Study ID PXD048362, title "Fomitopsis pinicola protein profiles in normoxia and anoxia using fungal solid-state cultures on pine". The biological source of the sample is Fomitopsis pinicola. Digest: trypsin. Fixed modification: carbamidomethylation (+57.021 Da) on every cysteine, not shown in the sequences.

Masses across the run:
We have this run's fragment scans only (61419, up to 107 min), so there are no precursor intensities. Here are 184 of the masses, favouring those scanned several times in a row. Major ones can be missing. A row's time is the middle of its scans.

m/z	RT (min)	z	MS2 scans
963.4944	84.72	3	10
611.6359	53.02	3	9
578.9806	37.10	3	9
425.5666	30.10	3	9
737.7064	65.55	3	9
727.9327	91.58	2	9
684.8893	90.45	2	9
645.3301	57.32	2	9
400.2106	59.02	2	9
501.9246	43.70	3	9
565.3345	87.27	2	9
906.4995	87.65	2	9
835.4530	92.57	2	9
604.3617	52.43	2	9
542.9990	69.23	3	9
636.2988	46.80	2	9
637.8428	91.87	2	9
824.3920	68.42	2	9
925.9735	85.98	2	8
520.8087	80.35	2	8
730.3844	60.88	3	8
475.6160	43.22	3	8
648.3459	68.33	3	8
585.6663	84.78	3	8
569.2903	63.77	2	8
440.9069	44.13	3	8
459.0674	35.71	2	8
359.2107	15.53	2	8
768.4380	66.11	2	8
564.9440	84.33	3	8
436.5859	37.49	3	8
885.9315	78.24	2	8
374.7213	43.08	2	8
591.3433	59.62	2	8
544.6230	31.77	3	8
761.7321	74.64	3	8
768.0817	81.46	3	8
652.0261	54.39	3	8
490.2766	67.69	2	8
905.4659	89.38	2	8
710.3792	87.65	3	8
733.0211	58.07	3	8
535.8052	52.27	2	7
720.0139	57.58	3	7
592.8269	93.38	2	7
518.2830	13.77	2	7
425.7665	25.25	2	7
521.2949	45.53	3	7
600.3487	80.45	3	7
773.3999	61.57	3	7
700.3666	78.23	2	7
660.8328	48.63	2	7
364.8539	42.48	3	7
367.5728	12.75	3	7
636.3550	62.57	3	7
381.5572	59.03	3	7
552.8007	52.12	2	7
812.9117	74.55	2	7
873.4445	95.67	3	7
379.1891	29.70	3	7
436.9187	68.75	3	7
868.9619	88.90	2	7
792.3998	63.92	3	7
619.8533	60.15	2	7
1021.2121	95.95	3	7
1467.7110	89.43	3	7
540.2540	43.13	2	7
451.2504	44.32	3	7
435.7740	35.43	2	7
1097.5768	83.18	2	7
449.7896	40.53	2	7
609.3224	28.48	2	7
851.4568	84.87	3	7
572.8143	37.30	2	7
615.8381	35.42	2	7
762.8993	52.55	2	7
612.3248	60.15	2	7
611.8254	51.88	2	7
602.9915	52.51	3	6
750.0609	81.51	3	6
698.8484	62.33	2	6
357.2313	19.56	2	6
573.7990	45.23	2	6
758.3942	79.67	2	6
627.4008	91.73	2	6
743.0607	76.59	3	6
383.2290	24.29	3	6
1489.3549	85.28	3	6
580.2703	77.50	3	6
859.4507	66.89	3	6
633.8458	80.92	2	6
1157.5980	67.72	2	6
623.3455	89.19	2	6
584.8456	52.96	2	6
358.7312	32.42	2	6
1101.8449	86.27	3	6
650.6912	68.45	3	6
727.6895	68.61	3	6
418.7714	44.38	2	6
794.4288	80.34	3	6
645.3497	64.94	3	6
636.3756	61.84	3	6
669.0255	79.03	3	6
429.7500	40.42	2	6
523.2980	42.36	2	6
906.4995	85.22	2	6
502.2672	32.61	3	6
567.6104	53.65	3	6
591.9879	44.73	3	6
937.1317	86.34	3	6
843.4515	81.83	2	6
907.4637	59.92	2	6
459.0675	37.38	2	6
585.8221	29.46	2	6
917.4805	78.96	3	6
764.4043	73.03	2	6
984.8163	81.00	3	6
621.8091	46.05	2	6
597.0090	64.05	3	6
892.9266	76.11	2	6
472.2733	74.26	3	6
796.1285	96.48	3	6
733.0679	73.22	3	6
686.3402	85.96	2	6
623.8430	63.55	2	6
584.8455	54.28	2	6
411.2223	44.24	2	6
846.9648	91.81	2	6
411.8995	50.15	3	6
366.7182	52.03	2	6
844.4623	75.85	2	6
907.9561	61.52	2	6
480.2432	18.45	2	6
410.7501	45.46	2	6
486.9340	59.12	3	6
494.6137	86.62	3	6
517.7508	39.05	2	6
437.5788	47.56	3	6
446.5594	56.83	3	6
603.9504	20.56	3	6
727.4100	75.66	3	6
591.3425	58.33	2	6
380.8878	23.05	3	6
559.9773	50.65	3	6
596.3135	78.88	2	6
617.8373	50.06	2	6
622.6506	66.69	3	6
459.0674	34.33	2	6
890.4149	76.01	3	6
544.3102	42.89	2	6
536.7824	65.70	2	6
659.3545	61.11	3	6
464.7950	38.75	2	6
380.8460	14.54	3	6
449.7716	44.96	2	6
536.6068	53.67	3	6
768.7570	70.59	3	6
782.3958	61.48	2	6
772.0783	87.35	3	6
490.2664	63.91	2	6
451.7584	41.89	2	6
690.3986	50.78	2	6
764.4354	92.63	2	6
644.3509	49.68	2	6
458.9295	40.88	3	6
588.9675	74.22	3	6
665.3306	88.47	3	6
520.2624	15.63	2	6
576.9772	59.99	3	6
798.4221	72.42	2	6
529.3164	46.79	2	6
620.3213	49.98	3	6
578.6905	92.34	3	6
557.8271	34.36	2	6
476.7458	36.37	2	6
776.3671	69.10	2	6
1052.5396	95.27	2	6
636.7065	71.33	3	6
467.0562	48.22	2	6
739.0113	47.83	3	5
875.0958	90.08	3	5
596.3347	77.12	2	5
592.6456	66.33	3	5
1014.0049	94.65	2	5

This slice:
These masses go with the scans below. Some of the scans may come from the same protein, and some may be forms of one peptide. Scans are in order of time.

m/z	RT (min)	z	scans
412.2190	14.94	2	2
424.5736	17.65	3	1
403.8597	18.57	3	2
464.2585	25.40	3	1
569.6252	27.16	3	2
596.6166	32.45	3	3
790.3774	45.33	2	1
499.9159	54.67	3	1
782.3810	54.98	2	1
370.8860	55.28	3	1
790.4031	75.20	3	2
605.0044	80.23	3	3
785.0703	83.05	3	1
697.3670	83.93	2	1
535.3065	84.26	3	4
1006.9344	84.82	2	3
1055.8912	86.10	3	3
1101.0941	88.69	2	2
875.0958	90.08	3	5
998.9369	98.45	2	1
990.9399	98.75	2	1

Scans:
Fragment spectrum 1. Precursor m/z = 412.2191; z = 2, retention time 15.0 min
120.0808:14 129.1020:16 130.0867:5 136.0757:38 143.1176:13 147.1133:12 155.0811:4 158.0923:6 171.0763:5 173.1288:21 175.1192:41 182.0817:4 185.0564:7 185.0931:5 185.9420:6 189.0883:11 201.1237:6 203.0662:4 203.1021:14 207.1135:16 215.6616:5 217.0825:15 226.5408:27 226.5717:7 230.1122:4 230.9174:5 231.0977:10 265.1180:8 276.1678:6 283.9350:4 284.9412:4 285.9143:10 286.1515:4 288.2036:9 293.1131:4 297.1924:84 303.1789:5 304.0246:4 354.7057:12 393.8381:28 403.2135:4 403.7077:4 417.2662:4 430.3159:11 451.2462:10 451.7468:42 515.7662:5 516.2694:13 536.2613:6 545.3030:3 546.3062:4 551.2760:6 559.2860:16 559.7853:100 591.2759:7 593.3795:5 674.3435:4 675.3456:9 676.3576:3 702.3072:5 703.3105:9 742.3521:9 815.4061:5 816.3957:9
Assignment: no peptide assigned

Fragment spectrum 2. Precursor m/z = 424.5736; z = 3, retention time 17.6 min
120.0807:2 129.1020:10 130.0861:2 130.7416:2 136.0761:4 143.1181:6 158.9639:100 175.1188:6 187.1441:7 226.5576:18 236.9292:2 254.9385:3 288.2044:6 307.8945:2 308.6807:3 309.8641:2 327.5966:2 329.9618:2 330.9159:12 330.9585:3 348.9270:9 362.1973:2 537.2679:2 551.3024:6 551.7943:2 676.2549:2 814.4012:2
Assignment: AVKELDGRDLR
ID confidence: fair
Fragment annotation: 175.1188: y(1); 288.2044: y(2); 308.6807: y(5)++; 551.3024: y(9)++; 143.1181: a(2)

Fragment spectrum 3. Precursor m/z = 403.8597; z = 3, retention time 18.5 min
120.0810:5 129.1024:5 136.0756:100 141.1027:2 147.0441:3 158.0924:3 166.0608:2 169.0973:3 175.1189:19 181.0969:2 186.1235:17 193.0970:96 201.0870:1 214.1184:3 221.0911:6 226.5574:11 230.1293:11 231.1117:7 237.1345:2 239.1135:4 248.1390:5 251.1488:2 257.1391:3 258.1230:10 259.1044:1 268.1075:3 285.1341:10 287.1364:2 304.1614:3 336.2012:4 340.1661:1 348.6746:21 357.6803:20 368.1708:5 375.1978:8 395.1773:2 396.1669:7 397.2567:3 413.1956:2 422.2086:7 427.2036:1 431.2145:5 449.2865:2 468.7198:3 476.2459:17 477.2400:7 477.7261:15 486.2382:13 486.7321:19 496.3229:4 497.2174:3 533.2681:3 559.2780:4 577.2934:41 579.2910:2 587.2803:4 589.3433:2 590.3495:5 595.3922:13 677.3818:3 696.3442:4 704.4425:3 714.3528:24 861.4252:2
Assignment: GYQFHTTAER
ID confidence: firm
Fragment annotation: 175.1189: y(1); 304.1614: y(2); 375.1978: y(3); 476.2459: y(4); 577.2934: y(5); 714.3528: y(6); 357.6803: y(6)++; 861.4252: y(7); 431.2145: y(7)++; 221.0911: b(2); 158.0924: y(1)-NH3; 287.1364: y(2)-NH3; 559.2780: y(5)-H2O; 696.3442: y(6)-H2O; 348.6746: y(6)-H2O++; 422.2086: y(7)-H2O++; 486.2382: y(8)-H2O++; 486.7321: y(8)-NH3++; 193.0970: a(2); 201.0870: int(AE); 239.1135: int(HT); 257.1391: int(FH-CO); 285.1341: int(FH); 413.1956: int(QFH); 120.0810: imm(F); 136.0756: imm(Y)

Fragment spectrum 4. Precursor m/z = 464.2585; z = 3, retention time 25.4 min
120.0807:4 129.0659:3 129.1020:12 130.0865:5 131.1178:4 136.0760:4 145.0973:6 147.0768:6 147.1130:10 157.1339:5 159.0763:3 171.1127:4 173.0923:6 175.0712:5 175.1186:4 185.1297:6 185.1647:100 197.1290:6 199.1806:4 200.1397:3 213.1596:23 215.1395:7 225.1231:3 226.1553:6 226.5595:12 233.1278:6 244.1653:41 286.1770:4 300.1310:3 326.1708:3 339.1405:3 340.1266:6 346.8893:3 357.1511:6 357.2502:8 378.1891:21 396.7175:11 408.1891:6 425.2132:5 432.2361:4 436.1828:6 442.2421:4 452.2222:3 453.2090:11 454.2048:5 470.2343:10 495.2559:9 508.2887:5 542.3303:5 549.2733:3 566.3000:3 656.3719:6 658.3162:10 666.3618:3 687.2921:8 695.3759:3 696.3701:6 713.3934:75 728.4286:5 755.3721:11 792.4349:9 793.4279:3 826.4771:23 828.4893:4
Assignment: ELTALAPSSM[Oxidation]KVK
ID confidence: good
Fragment annotation: 147.1130: y(1); 695.3759: y(6); 792.4349: y(7); 396.7175: y(7)++; 432.2361: y(8)++; 129.1020: y(1)-H2O; 130.0865: y(1)-NH3; 357.2502: y(3)-NH3; 728.4286: y(7)-CH4SO; 225.1231: b(2)-H2O; 326.1708: b(3)-H2O; 215.1395: a(2)
Further peaks fit a co-eluting peptide: VLGNGQLPK (2+, m/z 463.28): 213.1596: b(2); 244.1653: y(2); 542.3303: y(5); 656.3719: y(6); 713.3934: y(7); 826.4771: y(8)

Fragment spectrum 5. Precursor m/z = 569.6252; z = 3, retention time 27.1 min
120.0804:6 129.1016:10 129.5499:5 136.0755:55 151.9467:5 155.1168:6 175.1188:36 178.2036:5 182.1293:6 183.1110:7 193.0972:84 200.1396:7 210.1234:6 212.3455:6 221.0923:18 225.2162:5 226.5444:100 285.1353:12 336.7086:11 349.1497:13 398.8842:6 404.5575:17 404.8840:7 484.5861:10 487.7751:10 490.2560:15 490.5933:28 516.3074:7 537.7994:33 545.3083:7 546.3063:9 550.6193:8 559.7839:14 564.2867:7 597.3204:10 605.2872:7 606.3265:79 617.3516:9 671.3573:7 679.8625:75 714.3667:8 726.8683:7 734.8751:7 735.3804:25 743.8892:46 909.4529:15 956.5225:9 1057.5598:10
Against scan 3, the neutral mass is about 497.30 Da heavier. The peaks in common include scan 3's b(2) and y(1). Moved by the same mass, divided by the ion's charge: scan 3's y(6)++ to 606.3265 (y(10)++ here), y(7)++ to 679.8625 (y(11)++ here).
Assignment: GYQFHTTAEREIVR
ID confidence: firm
Fragment annotation: 175.1188: y(1); 516.3074: y(4); 336.7086: y(5)++; 537.7994: y(9)++; 606.3265: y(10)++; 679.8625: y(11)++; 743.8892: y(12)++; 550.6193: y(13)+++; 221.0923: b(2); 349.1497: b(3); 956.5225: y(8)-NH3; 1057.5598: y(9)-NH3; 597.3204: y(10)-H2O++; 671.3573: y(11)-NH3++; 734.8751: y(12)-H2O++; 735.3804: y(12)-NH3++; 193.0972: a(2); 285.1353: int(FH); 120.0804: imm(F); 136.0755: imm(Y)

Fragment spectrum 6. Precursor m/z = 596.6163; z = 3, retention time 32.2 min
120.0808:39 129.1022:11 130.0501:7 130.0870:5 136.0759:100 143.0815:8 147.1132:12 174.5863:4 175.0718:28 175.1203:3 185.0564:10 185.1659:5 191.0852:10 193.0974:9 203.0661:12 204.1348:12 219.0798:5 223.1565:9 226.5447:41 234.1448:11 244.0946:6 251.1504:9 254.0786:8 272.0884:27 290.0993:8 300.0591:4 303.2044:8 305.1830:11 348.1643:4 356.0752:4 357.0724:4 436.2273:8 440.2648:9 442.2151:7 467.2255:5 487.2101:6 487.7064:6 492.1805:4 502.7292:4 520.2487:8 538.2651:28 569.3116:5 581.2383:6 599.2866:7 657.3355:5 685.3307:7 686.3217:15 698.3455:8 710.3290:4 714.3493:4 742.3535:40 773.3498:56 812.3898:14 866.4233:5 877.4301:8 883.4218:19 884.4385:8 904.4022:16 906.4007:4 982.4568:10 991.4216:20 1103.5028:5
Assignment: HLDTAFGYANEEHVGK
ID confidence: firm
Fragment annotation: 147.1132: y(1); 204.1348: y(2); 303.2044: y(3); 440.2648: y(4); 569.3116: y(5); 698.3455: y(6); 812.3898: y(7); 883.4218: y(8); 442.2151: y(8)++; 1103.5028: y(10); 251.1504: b(2); 467.2255: b(4); 538.2651: b(5); 685.3307: b(6); 742.3535: b(7); 129.1022: y(1)-H2O; 130.0870: y(1)-NH3; 348.1643: b(3)-H2O; 174.5863: b(3)-H2O++; 520.2487: b(5)-H2O; 223.1565: a(2); 657.3355: a(6); 244.0946: int(NE); 120.0808: imm(F); 136.0759: imm(Y)
Further peaks fit a co-eluting peptide: DSSMSSYMASK (2+, m/z 597.24): 203.0661: b(2); 234.1448: y(2); 290.0993: b(3); 305.1830: y(3); 599.2866: y(5); 686.3217: y(6); 773.3498: y(7); 991.4216: y(9)

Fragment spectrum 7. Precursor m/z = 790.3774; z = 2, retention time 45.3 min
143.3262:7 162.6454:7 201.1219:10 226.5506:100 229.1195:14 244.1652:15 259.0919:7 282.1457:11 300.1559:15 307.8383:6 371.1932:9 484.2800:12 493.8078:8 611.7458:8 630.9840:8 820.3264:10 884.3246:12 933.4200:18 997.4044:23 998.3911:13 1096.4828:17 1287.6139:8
Assignment: EVAALVIDNGSGM[Oxidation]CK
ID confidence: good
Fragment annotation: 884.3246: y(8); 997.4044: y(9); 1096.4828: y(10); 229.1195: b(2); 300.1559: b(3); 371.1932: b(4); 484.2800: b(5); 820.3264: y(8)-CH4SO; 282.1457: b(3)-H2O; 201.1219: a(2)

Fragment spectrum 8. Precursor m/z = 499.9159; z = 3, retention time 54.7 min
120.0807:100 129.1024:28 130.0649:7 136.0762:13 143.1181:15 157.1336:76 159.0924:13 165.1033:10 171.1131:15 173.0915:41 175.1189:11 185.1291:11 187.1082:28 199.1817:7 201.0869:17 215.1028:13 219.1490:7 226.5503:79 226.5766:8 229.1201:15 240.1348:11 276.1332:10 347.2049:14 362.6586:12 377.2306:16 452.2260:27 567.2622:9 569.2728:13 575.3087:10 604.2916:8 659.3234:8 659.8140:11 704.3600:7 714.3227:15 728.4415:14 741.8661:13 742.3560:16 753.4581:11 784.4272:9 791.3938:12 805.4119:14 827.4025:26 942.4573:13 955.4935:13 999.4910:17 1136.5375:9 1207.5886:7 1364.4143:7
Assignment: AEDVQKLFDGYGR
ID confidence: firm
Fragment annotation: 175.1189: y(1); 452.2260: y(4); 567.2622: y(5); 714.3227: y(6); 827.4025: y(7); 955.4935: y(8); 201.0869: b(2); 784.4272: b(7); 173.0915: a(2); 120.0807: imm(F); 136.0762: imm(Y)

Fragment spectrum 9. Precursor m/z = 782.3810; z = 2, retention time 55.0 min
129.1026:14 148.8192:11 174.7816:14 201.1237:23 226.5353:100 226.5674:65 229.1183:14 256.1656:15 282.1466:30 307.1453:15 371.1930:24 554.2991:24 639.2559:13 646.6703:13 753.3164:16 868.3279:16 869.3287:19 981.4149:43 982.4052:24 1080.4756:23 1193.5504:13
Relative to scan 7, this peptide measures about 15.99 Da lighter. The peaks in common include that scan's b(2) and b(4). Moved by the same mass: scan 7's y(8) to 868.3279, y(9) to 981.4149, y(10) to 1080.4756.
Assignment: EVAALVIDNGSGMCK
ID confidence: firm
Fragment annotation: 307.1453: y(2); 639.2559: y(6); 753.3164: y(7); 868.3279: y(8); 981.4149: y(9); 1080.4756: y(10); 1193.5504: y(11); 229.1183: b(2); 371.1930: b(4); 129.1026: y(1)-H2O; 282.1466: b(3)-H2O; 201.1237: a(2); 256.1656: int(AAL)

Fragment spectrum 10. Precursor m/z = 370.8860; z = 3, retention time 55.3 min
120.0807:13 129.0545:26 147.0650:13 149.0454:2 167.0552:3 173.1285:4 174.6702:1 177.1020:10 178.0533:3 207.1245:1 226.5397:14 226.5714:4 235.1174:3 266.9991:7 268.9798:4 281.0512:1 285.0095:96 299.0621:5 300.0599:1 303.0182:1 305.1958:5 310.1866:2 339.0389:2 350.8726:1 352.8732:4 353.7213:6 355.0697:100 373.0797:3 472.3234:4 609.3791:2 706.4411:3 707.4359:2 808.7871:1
Assignment: GFSLPHAILR
ID confidence: tentative
Fragment annotation: 472.3234: y(4); 609.3791: y(5); 305.1958: y(5)++; 706.4411: y(6); 353.7213: y(6)++; 177.1020: a(2); 120.0807: imm(F)

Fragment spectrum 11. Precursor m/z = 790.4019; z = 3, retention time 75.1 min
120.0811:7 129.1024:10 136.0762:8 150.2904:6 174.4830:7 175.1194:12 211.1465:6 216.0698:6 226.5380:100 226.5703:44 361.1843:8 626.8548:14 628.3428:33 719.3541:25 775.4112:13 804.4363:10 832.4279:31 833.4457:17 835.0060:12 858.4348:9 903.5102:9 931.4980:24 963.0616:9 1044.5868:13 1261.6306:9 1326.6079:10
Assignment: RDLYGNIVLSGGTTM[Oxidation]FPGIADR
ID confidence: good
Fragment annotation: 175.1194: y(1); 361.1843: y(3); 628.3428: y(6); 775.4112: y(7); 719.3541: b(6); 832.4279: b(7); 931.4980: b(8); 1044.5868: b(9); 804.4363: a(7); 903.5102: a(8); 120.0811: imm(F); 136.0762: imm(Y)

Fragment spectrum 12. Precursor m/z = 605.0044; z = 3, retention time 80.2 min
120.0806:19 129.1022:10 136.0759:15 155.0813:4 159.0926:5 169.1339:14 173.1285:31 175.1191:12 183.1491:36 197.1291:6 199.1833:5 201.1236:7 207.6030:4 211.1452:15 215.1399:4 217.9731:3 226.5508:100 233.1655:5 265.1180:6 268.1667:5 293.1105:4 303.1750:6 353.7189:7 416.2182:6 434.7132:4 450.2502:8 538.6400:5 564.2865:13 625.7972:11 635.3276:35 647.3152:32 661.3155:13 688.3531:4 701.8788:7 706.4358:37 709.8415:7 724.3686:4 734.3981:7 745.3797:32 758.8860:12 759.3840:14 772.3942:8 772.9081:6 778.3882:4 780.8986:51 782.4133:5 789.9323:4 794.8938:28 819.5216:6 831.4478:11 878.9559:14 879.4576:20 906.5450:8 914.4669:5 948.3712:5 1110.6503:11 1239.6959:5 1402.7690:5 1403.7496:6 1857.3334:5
Assignment: TVPIYEGFSLPHAILR
ID confidence: firm
Fragment annotation: 175.1191: y(1); 706.4358: y(6); 353.7189: y(6)++; 819.5216: y(7); 906.5450: y(8); 1110.6503: y(10); 1239.6959: y(11); 1402.7690: y(12); 701.8788: y(12)++; 201.1236: b(2); 173.1285: a(2); 120.0806: imm(F); 136.0759: imm(Y)

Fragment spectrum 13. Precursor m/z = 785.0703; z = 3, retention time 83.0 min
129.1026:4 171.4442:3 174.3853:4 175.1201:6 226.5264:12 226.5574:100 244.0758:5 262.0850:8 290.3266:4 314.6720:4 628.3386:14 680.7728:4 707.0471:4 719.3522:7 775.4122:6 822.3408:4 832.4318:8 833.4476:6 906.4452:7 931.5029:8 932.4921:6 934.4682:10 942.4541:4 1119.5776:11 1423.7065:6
Compared with scan 11, the neutral mass is about 15.99 Da lighter. Shared peaks include scan 11's b(6), b(7), b(8), y(1), y(6) and y(7).
Assignment: RDLYGNIVLSGGTTMFPGIADR
ID confidence: good
Fragment annotation: 175.1201: y(1); 628.3386: y(6); 314.6720: y(6)++; 775.4122: y(7); 906.4452: y(8); 719.3522: b(6); 832.4318: b(7); 931.5029: b(8)

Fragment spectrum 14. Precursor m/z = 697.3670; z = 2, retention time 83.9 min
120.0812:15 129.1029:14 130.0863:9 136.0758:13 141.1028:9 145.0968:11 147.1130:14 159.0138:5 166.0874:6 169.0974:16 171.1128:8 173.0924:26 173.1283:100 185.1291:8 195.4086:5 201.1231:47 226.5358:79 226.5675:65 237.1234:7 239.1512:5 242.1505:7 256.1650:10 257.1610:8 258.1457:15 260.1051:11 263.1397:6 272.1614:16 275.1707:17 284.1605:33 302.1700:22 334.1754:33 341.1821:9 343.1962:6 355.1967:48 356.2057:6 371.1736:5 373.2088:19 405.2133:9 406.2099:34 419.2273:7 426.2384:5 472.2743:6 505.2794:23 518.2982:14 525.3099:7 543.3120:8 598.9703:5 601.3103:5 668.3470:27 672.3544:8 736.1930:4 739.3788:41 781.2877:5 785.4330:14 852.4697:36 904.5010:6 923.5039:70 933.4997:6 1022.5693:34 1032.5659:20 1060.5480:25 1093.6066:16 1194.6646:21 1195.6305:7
Assignment: FRAPEALFQPAF
ID confidence: good
Fragment annotation: 166.0874: y(1); 237.1234: y(2); 334.1754: y(3); 472.2743: b(4); 601.3103: b(5); 672.3544: b(6); 785.4330: b(7); 1060.5480: b(9); 1032.5659: a(9); 120.0812: imm(F)

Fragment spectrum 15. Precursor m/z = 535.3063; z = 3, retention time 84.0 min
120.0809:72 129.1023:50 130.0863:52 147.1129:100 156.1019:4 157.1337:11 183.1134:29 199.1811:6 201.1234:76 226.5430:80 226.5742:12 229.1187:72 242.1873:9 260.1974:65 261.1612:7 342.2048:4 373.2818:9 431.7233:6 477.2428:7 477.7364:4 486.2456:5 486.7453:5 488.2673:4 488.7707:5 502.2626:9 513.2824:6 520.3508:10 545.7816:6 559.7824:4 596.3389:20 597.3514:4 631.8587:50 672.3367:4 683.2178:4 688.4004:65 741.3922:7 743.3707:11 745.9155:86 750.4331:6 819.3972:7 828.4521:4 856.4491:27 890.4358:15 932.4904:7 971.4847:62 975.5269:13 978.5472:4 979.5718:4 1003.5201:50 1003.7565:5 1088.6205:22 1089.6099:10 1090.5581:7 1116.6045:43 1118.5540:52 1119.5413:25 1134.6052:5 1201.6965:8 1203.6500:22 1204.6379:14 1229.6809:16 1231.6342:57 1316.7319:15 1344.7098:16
Assignment: IDLAGRDLTEFLIK
ID confidence: firm
Fragment annotation: 147.1129: y(1); 260.1974: y(2); 373.2818: y(3); 520.3508: y(4); 750.4331: y(6); 978.5472: y(8); 596.3389: y(10)++; 631.8587: y(11)++; 688.4004: y(12)++; 745.9155: y(13)++; 229.1187: b(2); 342.2048: b(3); 741.3922: b(7); 1231.6342: b(11); 1344.7098: b(12); 129.1023: y(1)-H2O; 130.0863: y(1)-NH3; 242.1873: y(2)-H2O; 201.1234: a(2); 261.1612: int(FL); 120.0809: imm(F)

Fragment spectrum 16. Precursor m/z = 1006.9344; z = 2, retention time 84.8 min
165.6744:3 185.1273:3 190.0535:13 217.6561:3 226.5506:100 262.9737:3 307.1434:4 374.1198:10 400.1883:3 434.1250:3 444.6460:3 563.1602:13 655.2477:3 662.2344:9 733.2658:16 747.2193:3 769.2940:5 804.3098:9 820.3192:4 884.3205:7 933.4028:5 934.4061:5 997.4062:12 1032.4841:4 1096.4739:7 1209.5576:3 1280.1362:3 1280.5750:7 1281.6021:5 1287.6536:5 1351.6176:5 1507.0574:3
Relative to scan 7, this peptide measures about 433.11 Da heavier. Shared peaks include scan 7's y(8), y(9) and y(10). Moved by the same mass: that scan's b(2) to 662.2344 (b(5) here), b(3) to 733.2658 (b(6) here), b(4) to 804.3098 (b(7) here).
Assignment: [Acetyl]-M[Oxidation]EDEVAALVIDNGSGM[Oxidation]CK
ID confidence: firm
Fragment annotation: 307.1434: y(2); 655.2477: y(6); 769.2940: y(7); 884.3205: y(8); 997.4062: y(9); 1096.4739: y(10); 1209.5576: y(11); 1280.5750: y(12); 1351.6176: y(13); 190.0535: b(1); 434.1250: b(3); 563.1602: b(4); 662.2344: b(5); 733.2658: b(6); 804.3098: b(7); 820.3192: y(8)-CH4SO; 933.4028: y(9)-CH4SO; 185.1273: int(AL); 374.1198: int(EDE); 934.4061: y(9)-CH4SO 13C

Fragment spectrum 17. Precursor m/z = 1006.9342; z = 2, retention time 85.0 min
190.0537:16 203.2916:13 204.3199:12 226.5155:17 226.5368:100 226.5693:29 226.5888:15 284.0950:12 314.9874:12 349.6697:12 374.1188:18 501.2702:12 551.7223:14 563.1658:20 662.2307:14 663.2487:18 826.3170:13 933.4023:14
The same precursor as scan 16 and at about the same time. Shared peaks include scan 16's b(1), b(4) and b(5).
Assignment: [Acetyl]-M[Oxidation]EDEVAALVIDNGSGM[Oxidation]CK
ID confidence: tentative
Fragment annotation: 190.0537: b(1); 563.1658: b(4); 662.2307: b(5)

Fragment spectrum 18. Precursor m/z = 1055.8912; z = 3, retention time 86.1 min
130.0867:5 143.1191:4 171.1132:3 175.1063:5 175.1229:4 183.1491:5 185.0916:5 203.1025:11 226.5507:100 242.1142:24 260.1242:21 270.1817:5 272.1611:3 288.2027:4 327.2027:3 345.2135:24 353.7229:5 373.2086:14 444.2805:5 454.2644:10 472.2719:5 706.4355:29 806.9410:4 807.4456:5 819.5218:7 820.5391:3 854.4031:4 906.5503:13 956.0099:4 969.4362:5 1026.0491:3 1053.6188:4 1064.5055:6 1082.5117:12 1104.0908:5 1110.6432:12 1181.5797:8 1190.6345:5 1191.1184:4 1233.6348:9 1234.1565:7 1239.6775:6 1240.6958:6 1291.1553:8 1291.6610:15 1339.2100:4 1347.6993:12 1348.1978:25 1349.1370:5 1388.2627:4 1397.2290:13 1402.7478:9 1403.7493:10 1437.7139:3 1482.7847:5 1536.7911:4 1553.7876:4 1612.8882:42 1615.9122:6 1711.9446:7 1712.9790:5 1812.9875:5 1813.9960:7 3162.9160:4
Compared with scan 12, this peptide measures about 1352.66 Da heavier. Shared peaks include scan 12's y(6), y(6)++, y(7), y(8), y(10), y(11) and y(12). Shifted by that mass: that scan's b(2) to 1553.7876 (b(16) here).
Assignment: TTGIVLDSGDGVTHTVPIYEGFSLPHAILR
ID confidence: firm
Fragment annotation: 288.2027: y(2); 706.4355: y(6); 353.7229: y(6)++; 819.5218: y(7); 906.5503: y(8); 1053.6188: y(9); 1110.6432: y(10); 1239.6775: y(11); 1402.7478: y(12); 1612.8882: y(14); 806.9410: y(14)++; 1711.9446: y(15); 1812.9875: y(16); 1026.0491: y(18)++; 1104.0908: y(20)++; 1233.6348: y(23)++; 1291.1553: y(24)++; 1397.2290: y(26)++; 203.1025: b(2); 260.1242: b(3); 373.2086: b(4); 472.2719: b(5); 1553.7876: b(16); 1347.6993: b(26)++; 345.2135: y(6)-NH3++; 1339.2100: y(25)-NH3++; 185.0916: b(2)-H2O; 242.1142: b(3)-H2O; 454.2644: b(5)-H2O; 175.1063: a(2); 444.2805: a(5); 143.1191: int(GI-CO); 171.1132: int(GI); 270.1817: int(GIV); 272.1611: int(TGI); 807.4456: y(14)++ 13C; 1291.6610: y(24)++ 13C; 1348.1978: b(26)++ 13C; 1403.7493: y(12) 13C; 1813.9960: y(16) 13C

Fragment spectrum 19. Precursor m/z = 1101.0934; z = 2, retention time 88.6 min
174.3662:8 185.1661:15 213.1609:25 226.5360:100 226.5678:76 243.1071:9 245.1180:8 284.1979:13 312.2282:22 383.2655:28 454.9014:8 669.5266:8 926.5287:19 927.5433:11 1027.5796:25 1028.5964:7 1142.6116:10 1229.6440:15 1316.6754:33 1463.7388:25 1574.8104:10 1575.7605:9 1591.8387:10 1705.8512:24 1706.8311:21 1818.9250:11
Assignment: LVVLAVANTM[Oxidation]DLPERVMTGR
ID confidence: speculative
Runners-up: LVVLAVANTMDLPERVM[Oxidation]TGR - speculative
The fragments leave the site open.
Fragment annotation, taking the likeliest candidate: 1705.8512: y(15); 213.1609: b(2); 312.2282: b(3); 1028.5964: b(10); 185.1661: a(2)

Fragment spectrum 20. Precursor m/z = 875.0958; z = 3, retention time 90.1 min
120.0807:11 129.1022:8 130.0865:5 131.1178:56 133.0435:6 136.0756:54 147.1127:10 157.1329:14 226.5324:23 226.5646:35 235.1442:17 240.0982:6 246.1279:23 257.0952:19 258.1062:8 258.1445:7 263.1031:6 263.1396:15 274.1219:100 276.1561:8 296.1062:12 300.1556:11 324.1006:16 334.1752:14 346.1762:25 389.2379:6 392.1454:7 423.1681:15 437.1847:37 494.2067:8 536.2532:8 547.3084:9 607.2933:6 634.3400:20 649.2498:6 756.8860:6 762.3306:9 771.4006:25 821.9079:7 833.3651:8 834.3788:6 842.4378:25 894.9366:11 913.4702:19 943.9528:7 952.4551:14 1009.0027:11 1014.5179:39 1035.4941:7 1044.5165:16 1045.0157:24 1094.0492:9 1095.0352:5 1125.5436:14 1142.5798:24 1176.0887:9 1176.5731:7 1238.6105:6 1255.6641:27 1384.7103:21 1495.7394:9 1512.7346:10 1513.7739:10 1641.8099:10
Assignment: LCYVALDFEQELQTAAHSSALEK
ID confidence: firm
Fragment annotation: 147.1127: y(1); 276.1561: y(2); 389.2379: y(3); 547.3084: y(5); 634.3400: y(6); 771.4006: y(7); 842.4378: y(8); 913.4702: y(9); 1014.5179: y(10); 1142.5798: y(11); 1255.6641: y(12); 1384.7103: y(13); 756.8860: y(14)++; 1641.8099: y(15); 894.9366: y(16)++; 952.4551: y(17)++; 1009.0027: y(18)++; 1044.5165: y(19)++; 1094.0492: y(20)++; 274.1219: b(2); 437.1847: b(3); 536.2532: b(4); 607.2933: b(5); 129.1022: y(1)-H2O; 130.0865: y(1)-NH3; 258.1445: y(2)-H2O; 1125.5436: y(11)-NH3; 1495.7394: y(14)-NH3; 246.1279: a(2); 235.1442: int(YV-CO); 240.0982: int(EQ-H2O); 258.1062: int(EQ); 263.1031: int(DF); 263.1396: int(YV); 296.1062: int(CY-CO); 300.1556: int(ALD); 324.1006: int(CY); 334.1752: int(YVA); 392.1454: int(DFE); 423.1681: int(CYV); 494.2067: int(CYVA); 120.0807: imm(F); 133.0435: imm(C(cam)); 136.0756: imm(Y); 1045.0157: y(19)++ 13C

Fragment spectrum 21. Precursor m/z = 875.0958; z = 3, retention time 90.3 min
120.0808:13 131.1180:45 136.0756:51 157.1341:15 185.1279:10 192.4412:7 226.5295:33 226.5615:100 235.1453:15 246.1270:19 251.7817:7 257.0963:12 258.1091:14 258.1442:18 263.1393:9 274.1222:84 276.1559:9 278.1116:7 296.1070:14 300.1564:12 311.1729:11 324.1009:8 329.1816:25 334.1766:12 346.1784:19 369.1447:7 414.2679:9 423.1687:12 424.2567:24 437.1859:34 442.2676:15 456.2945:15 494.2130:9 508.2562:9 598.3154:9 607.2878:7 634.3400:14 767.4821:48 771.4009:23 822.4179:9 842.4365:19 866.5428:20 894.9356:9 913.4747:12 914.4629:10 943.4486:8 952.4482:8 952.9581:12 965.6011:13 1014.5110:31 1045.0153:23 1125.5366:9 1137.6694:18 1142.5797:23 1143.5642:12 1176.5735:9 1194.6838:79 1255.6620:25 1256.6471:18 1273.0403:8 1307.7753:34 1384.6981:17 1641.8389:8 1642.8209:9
The same precursor as scan 20 and at about the same time. The peaks in common include that scan's y(8), y(9), y(10), y(11), y(12), y(13), y(16)++ and y(17)++.
Assignment: LCYVALDFEQELQTAAHSSALEK
ID confidence: firm
Fragment annotation: 276.1559: y(2); 634.3400: y(6); 771.4009: y(7); 842.4365: y(8); 913.4747: y(9); 1014.5110: y(10); 1142.5797: y(11); 1255.6620: y(12); 1384.6981: y(13); 894.9356: y(16)++; 952.4482: y(17)++; 274.1222: b(2); 437.1859: b(3); 607.2878: b(5); 258.1442: y(2)-H2O; 442.2676: y(4)-H2O; 943.4486: y(17)-H2O++; 246.1270: a(2); 300.1564: int(ALD); 334.1766: int(YVA); 423.1687: int(CYV); 120.0808: imm(F); 136.0756: imm(Y); 952.9581: y(17)++ 13C
Further peaks fit a co-eluting peptide: SVAALIGGDVVPLTPALR (2+, m/z 875.02): 329.1816: b(4); 456.2945: y(4); 767.4821: y(7); 866.5428: y(8); 1137.6694: y(11); 1194.6838: y(12); 1307.7753: y(13)

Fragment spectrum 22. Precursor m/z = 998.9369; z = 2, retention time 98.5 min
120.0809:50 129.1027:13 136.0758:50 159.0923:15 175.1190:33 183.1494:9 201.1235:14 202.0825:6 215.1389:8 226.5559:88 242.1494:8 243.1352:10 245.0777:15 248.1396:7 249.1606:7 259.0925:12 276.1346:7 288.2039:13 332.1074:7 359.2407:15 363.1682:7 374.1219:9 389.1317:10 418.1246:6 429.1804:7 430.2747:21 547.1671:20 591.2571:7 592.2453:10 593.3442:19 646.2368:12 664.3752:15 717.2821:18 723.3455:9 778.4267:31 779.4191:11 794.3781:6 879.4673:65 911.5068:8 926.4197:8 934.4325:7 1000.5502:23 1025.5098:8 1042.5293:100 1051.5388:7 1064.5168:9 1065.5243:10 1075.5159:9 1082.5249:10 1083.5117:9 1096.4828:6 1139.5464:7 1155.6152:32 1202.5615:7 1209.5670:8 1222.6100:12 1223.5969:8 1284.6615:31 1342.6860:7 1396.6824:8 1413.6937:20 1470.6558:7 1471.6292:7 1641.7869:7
Compared with scan 16, the neutral mass is about 15.99 Da lighter. Recurring here: that scan's y(10) and y(11). Moved by the same mass: scan 16's b(3) to 418.1246, b(4) to 547.1671, b(5) to 646.2368, b(6) to 717.2821.
Assignment: [Acetyl]-MEDEVAALVIDNGSGM[Oxidation]CK
ID confidence: good
Fragment annotation: 1096.4828: y(10); 1209.5670: y(11); 418.1246: b(3); 547.1671: b(4); 646.2368: b(5); 717.2821: b(6); 129.1027: y(1)-H2O; 591.2571: y(6)-CH4SO

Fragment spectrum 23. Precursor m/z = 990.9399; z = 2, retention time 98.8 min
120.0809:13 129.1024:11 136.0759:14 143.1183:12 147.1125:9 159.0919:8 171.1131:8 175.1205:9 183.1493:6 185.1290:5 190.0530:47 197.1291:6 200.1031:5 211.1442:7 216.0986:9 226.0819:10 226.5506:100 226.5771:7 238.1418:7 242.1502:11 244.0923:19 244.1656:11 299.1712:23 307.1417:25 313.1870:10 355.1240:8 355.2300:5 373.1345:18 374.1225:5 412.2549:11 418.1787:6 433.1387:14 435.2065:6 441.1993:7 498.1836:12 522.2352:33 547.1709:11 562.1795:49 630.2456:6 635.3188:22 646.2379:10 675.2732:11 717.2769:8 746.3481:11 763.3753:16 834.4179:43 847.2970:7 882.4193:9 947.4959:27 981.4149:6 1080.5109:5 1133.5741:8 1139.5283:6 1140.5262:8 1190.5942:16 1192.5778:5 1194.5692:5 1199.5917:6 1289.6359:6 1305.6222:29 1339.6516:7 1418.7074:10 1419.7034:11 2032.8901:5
Against scan 22, this peptide measures about 15.99 Da lighter. Shared peaks include scan 22's b(4), b(5) and b(6).
Assignment: [Acetyl]-MEDEVAALVIDNGSGMCK
ID confidence: good
Fragment annotation: 147.1125: y(1); 307.1417: y(2); 981.4149: y(9); 547.1709: b(4); 646.2379: b(5); 717.2769: b(6); 129.1024: y(1)-H2O

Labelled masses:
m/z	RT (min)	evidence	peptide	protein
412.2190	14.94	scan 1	unknown	-
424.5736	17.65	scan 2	AVKELDGRDLR (uncertain)	RRM domain-containing protein (S8E2L3), if the peptide is right
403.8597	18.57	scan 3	GYQFHTTAER	Actin 1 (A0A165KXH3)
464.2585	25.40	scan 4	ELTALAPSSM[Oxidation]KVK	Actin 1 (A0A165KXH3)
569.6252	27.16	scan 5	GYQFHTTAEREIVR	Actin 1 (A0A165KXH3)
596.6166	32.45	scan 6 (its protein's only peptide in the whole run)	HLDTAFGYANEEHVGK	Aldo/keto reductase (A0A165QP00) (rests on one peptide)
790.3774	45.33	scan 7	EVAALVIDNGSGM[Oxidation]CK	Actin 1 (A0A165KXH3)
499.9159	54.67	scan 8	AEDVQKLFDGYGR	RRM domain-containing protein (S8E2L3)
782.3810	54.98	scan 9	EVAALVIDNGSGMCK	Actin 1 (A0A165KXH3)
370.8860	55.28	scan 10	GFSLPHAILR (uncertain)	Actin 1 (A0A165KXH3), if the peptide is right
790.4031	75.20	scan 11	RDLYGNIVLSGGTTM[Oxidation]FPGIADR	Actin 1 (A0A165KXH3)
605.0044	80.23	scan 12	TVPIYEGFSLPHAILR	Actin 1 (A0A165KXH3)
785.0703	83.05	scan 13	RDLYGNIVLSGGTTMFPGIADR	Actin 1 (A0A165KXH3)
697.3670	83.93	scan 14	FRAPEALFQPAF	Actin 1 (A0A165KXH3)
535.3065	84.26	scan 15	IDLAGRDLTEFLIK	Actin 1 (A0A165KXH3)
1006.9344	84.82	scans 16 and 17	[Acetyl]-M[Oxidation]EDEVAALVIDNGSGM[Oxidation]CK	Actin 1 (A0A165KXH3)
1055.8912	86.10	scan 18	TTGIVLDSGDGVTHTVPIYEGFSLPHAILR	Actin 1 (A0A165KXH3)
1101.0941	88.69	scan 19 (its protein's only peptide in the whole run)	LVVLAVANTM[Oxidation]DLPERVMTGR (only a guess)	Origin recognition complex subunit 1 (A0A165R8N1), if the peptide is right (rests on one peptide)
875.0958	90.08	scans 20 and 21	LCYVALDFEQELQTAAHSSALEK	Actin 1 (A0A165KXH3)
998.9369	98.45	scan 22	[Acetyl]-MEDEVAALVIDNGSGM[Oxidation]CK	Actin 1 (A0A165KXH3)
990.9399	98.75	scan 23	[Acetyl]-MEDEVAALVIDNGSGMCK	Actin 1 (A0A165KXH3)

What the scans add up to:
- Scans 3, 4, 5, 7, 9, 11, 12, 13, 14, 15, 16, 18, 20, 21, 22 and 23: 11 peptides of Actin 1 (DAEQUDRAFT_733519, A0A165KXH3, Daedalea quercina). These scans cover residues 1-18, 148-191, 197-210, 216-238, 255-266, 291-312 and 316-328 of its 375 residues. Scans 10 and 17 may belong here too.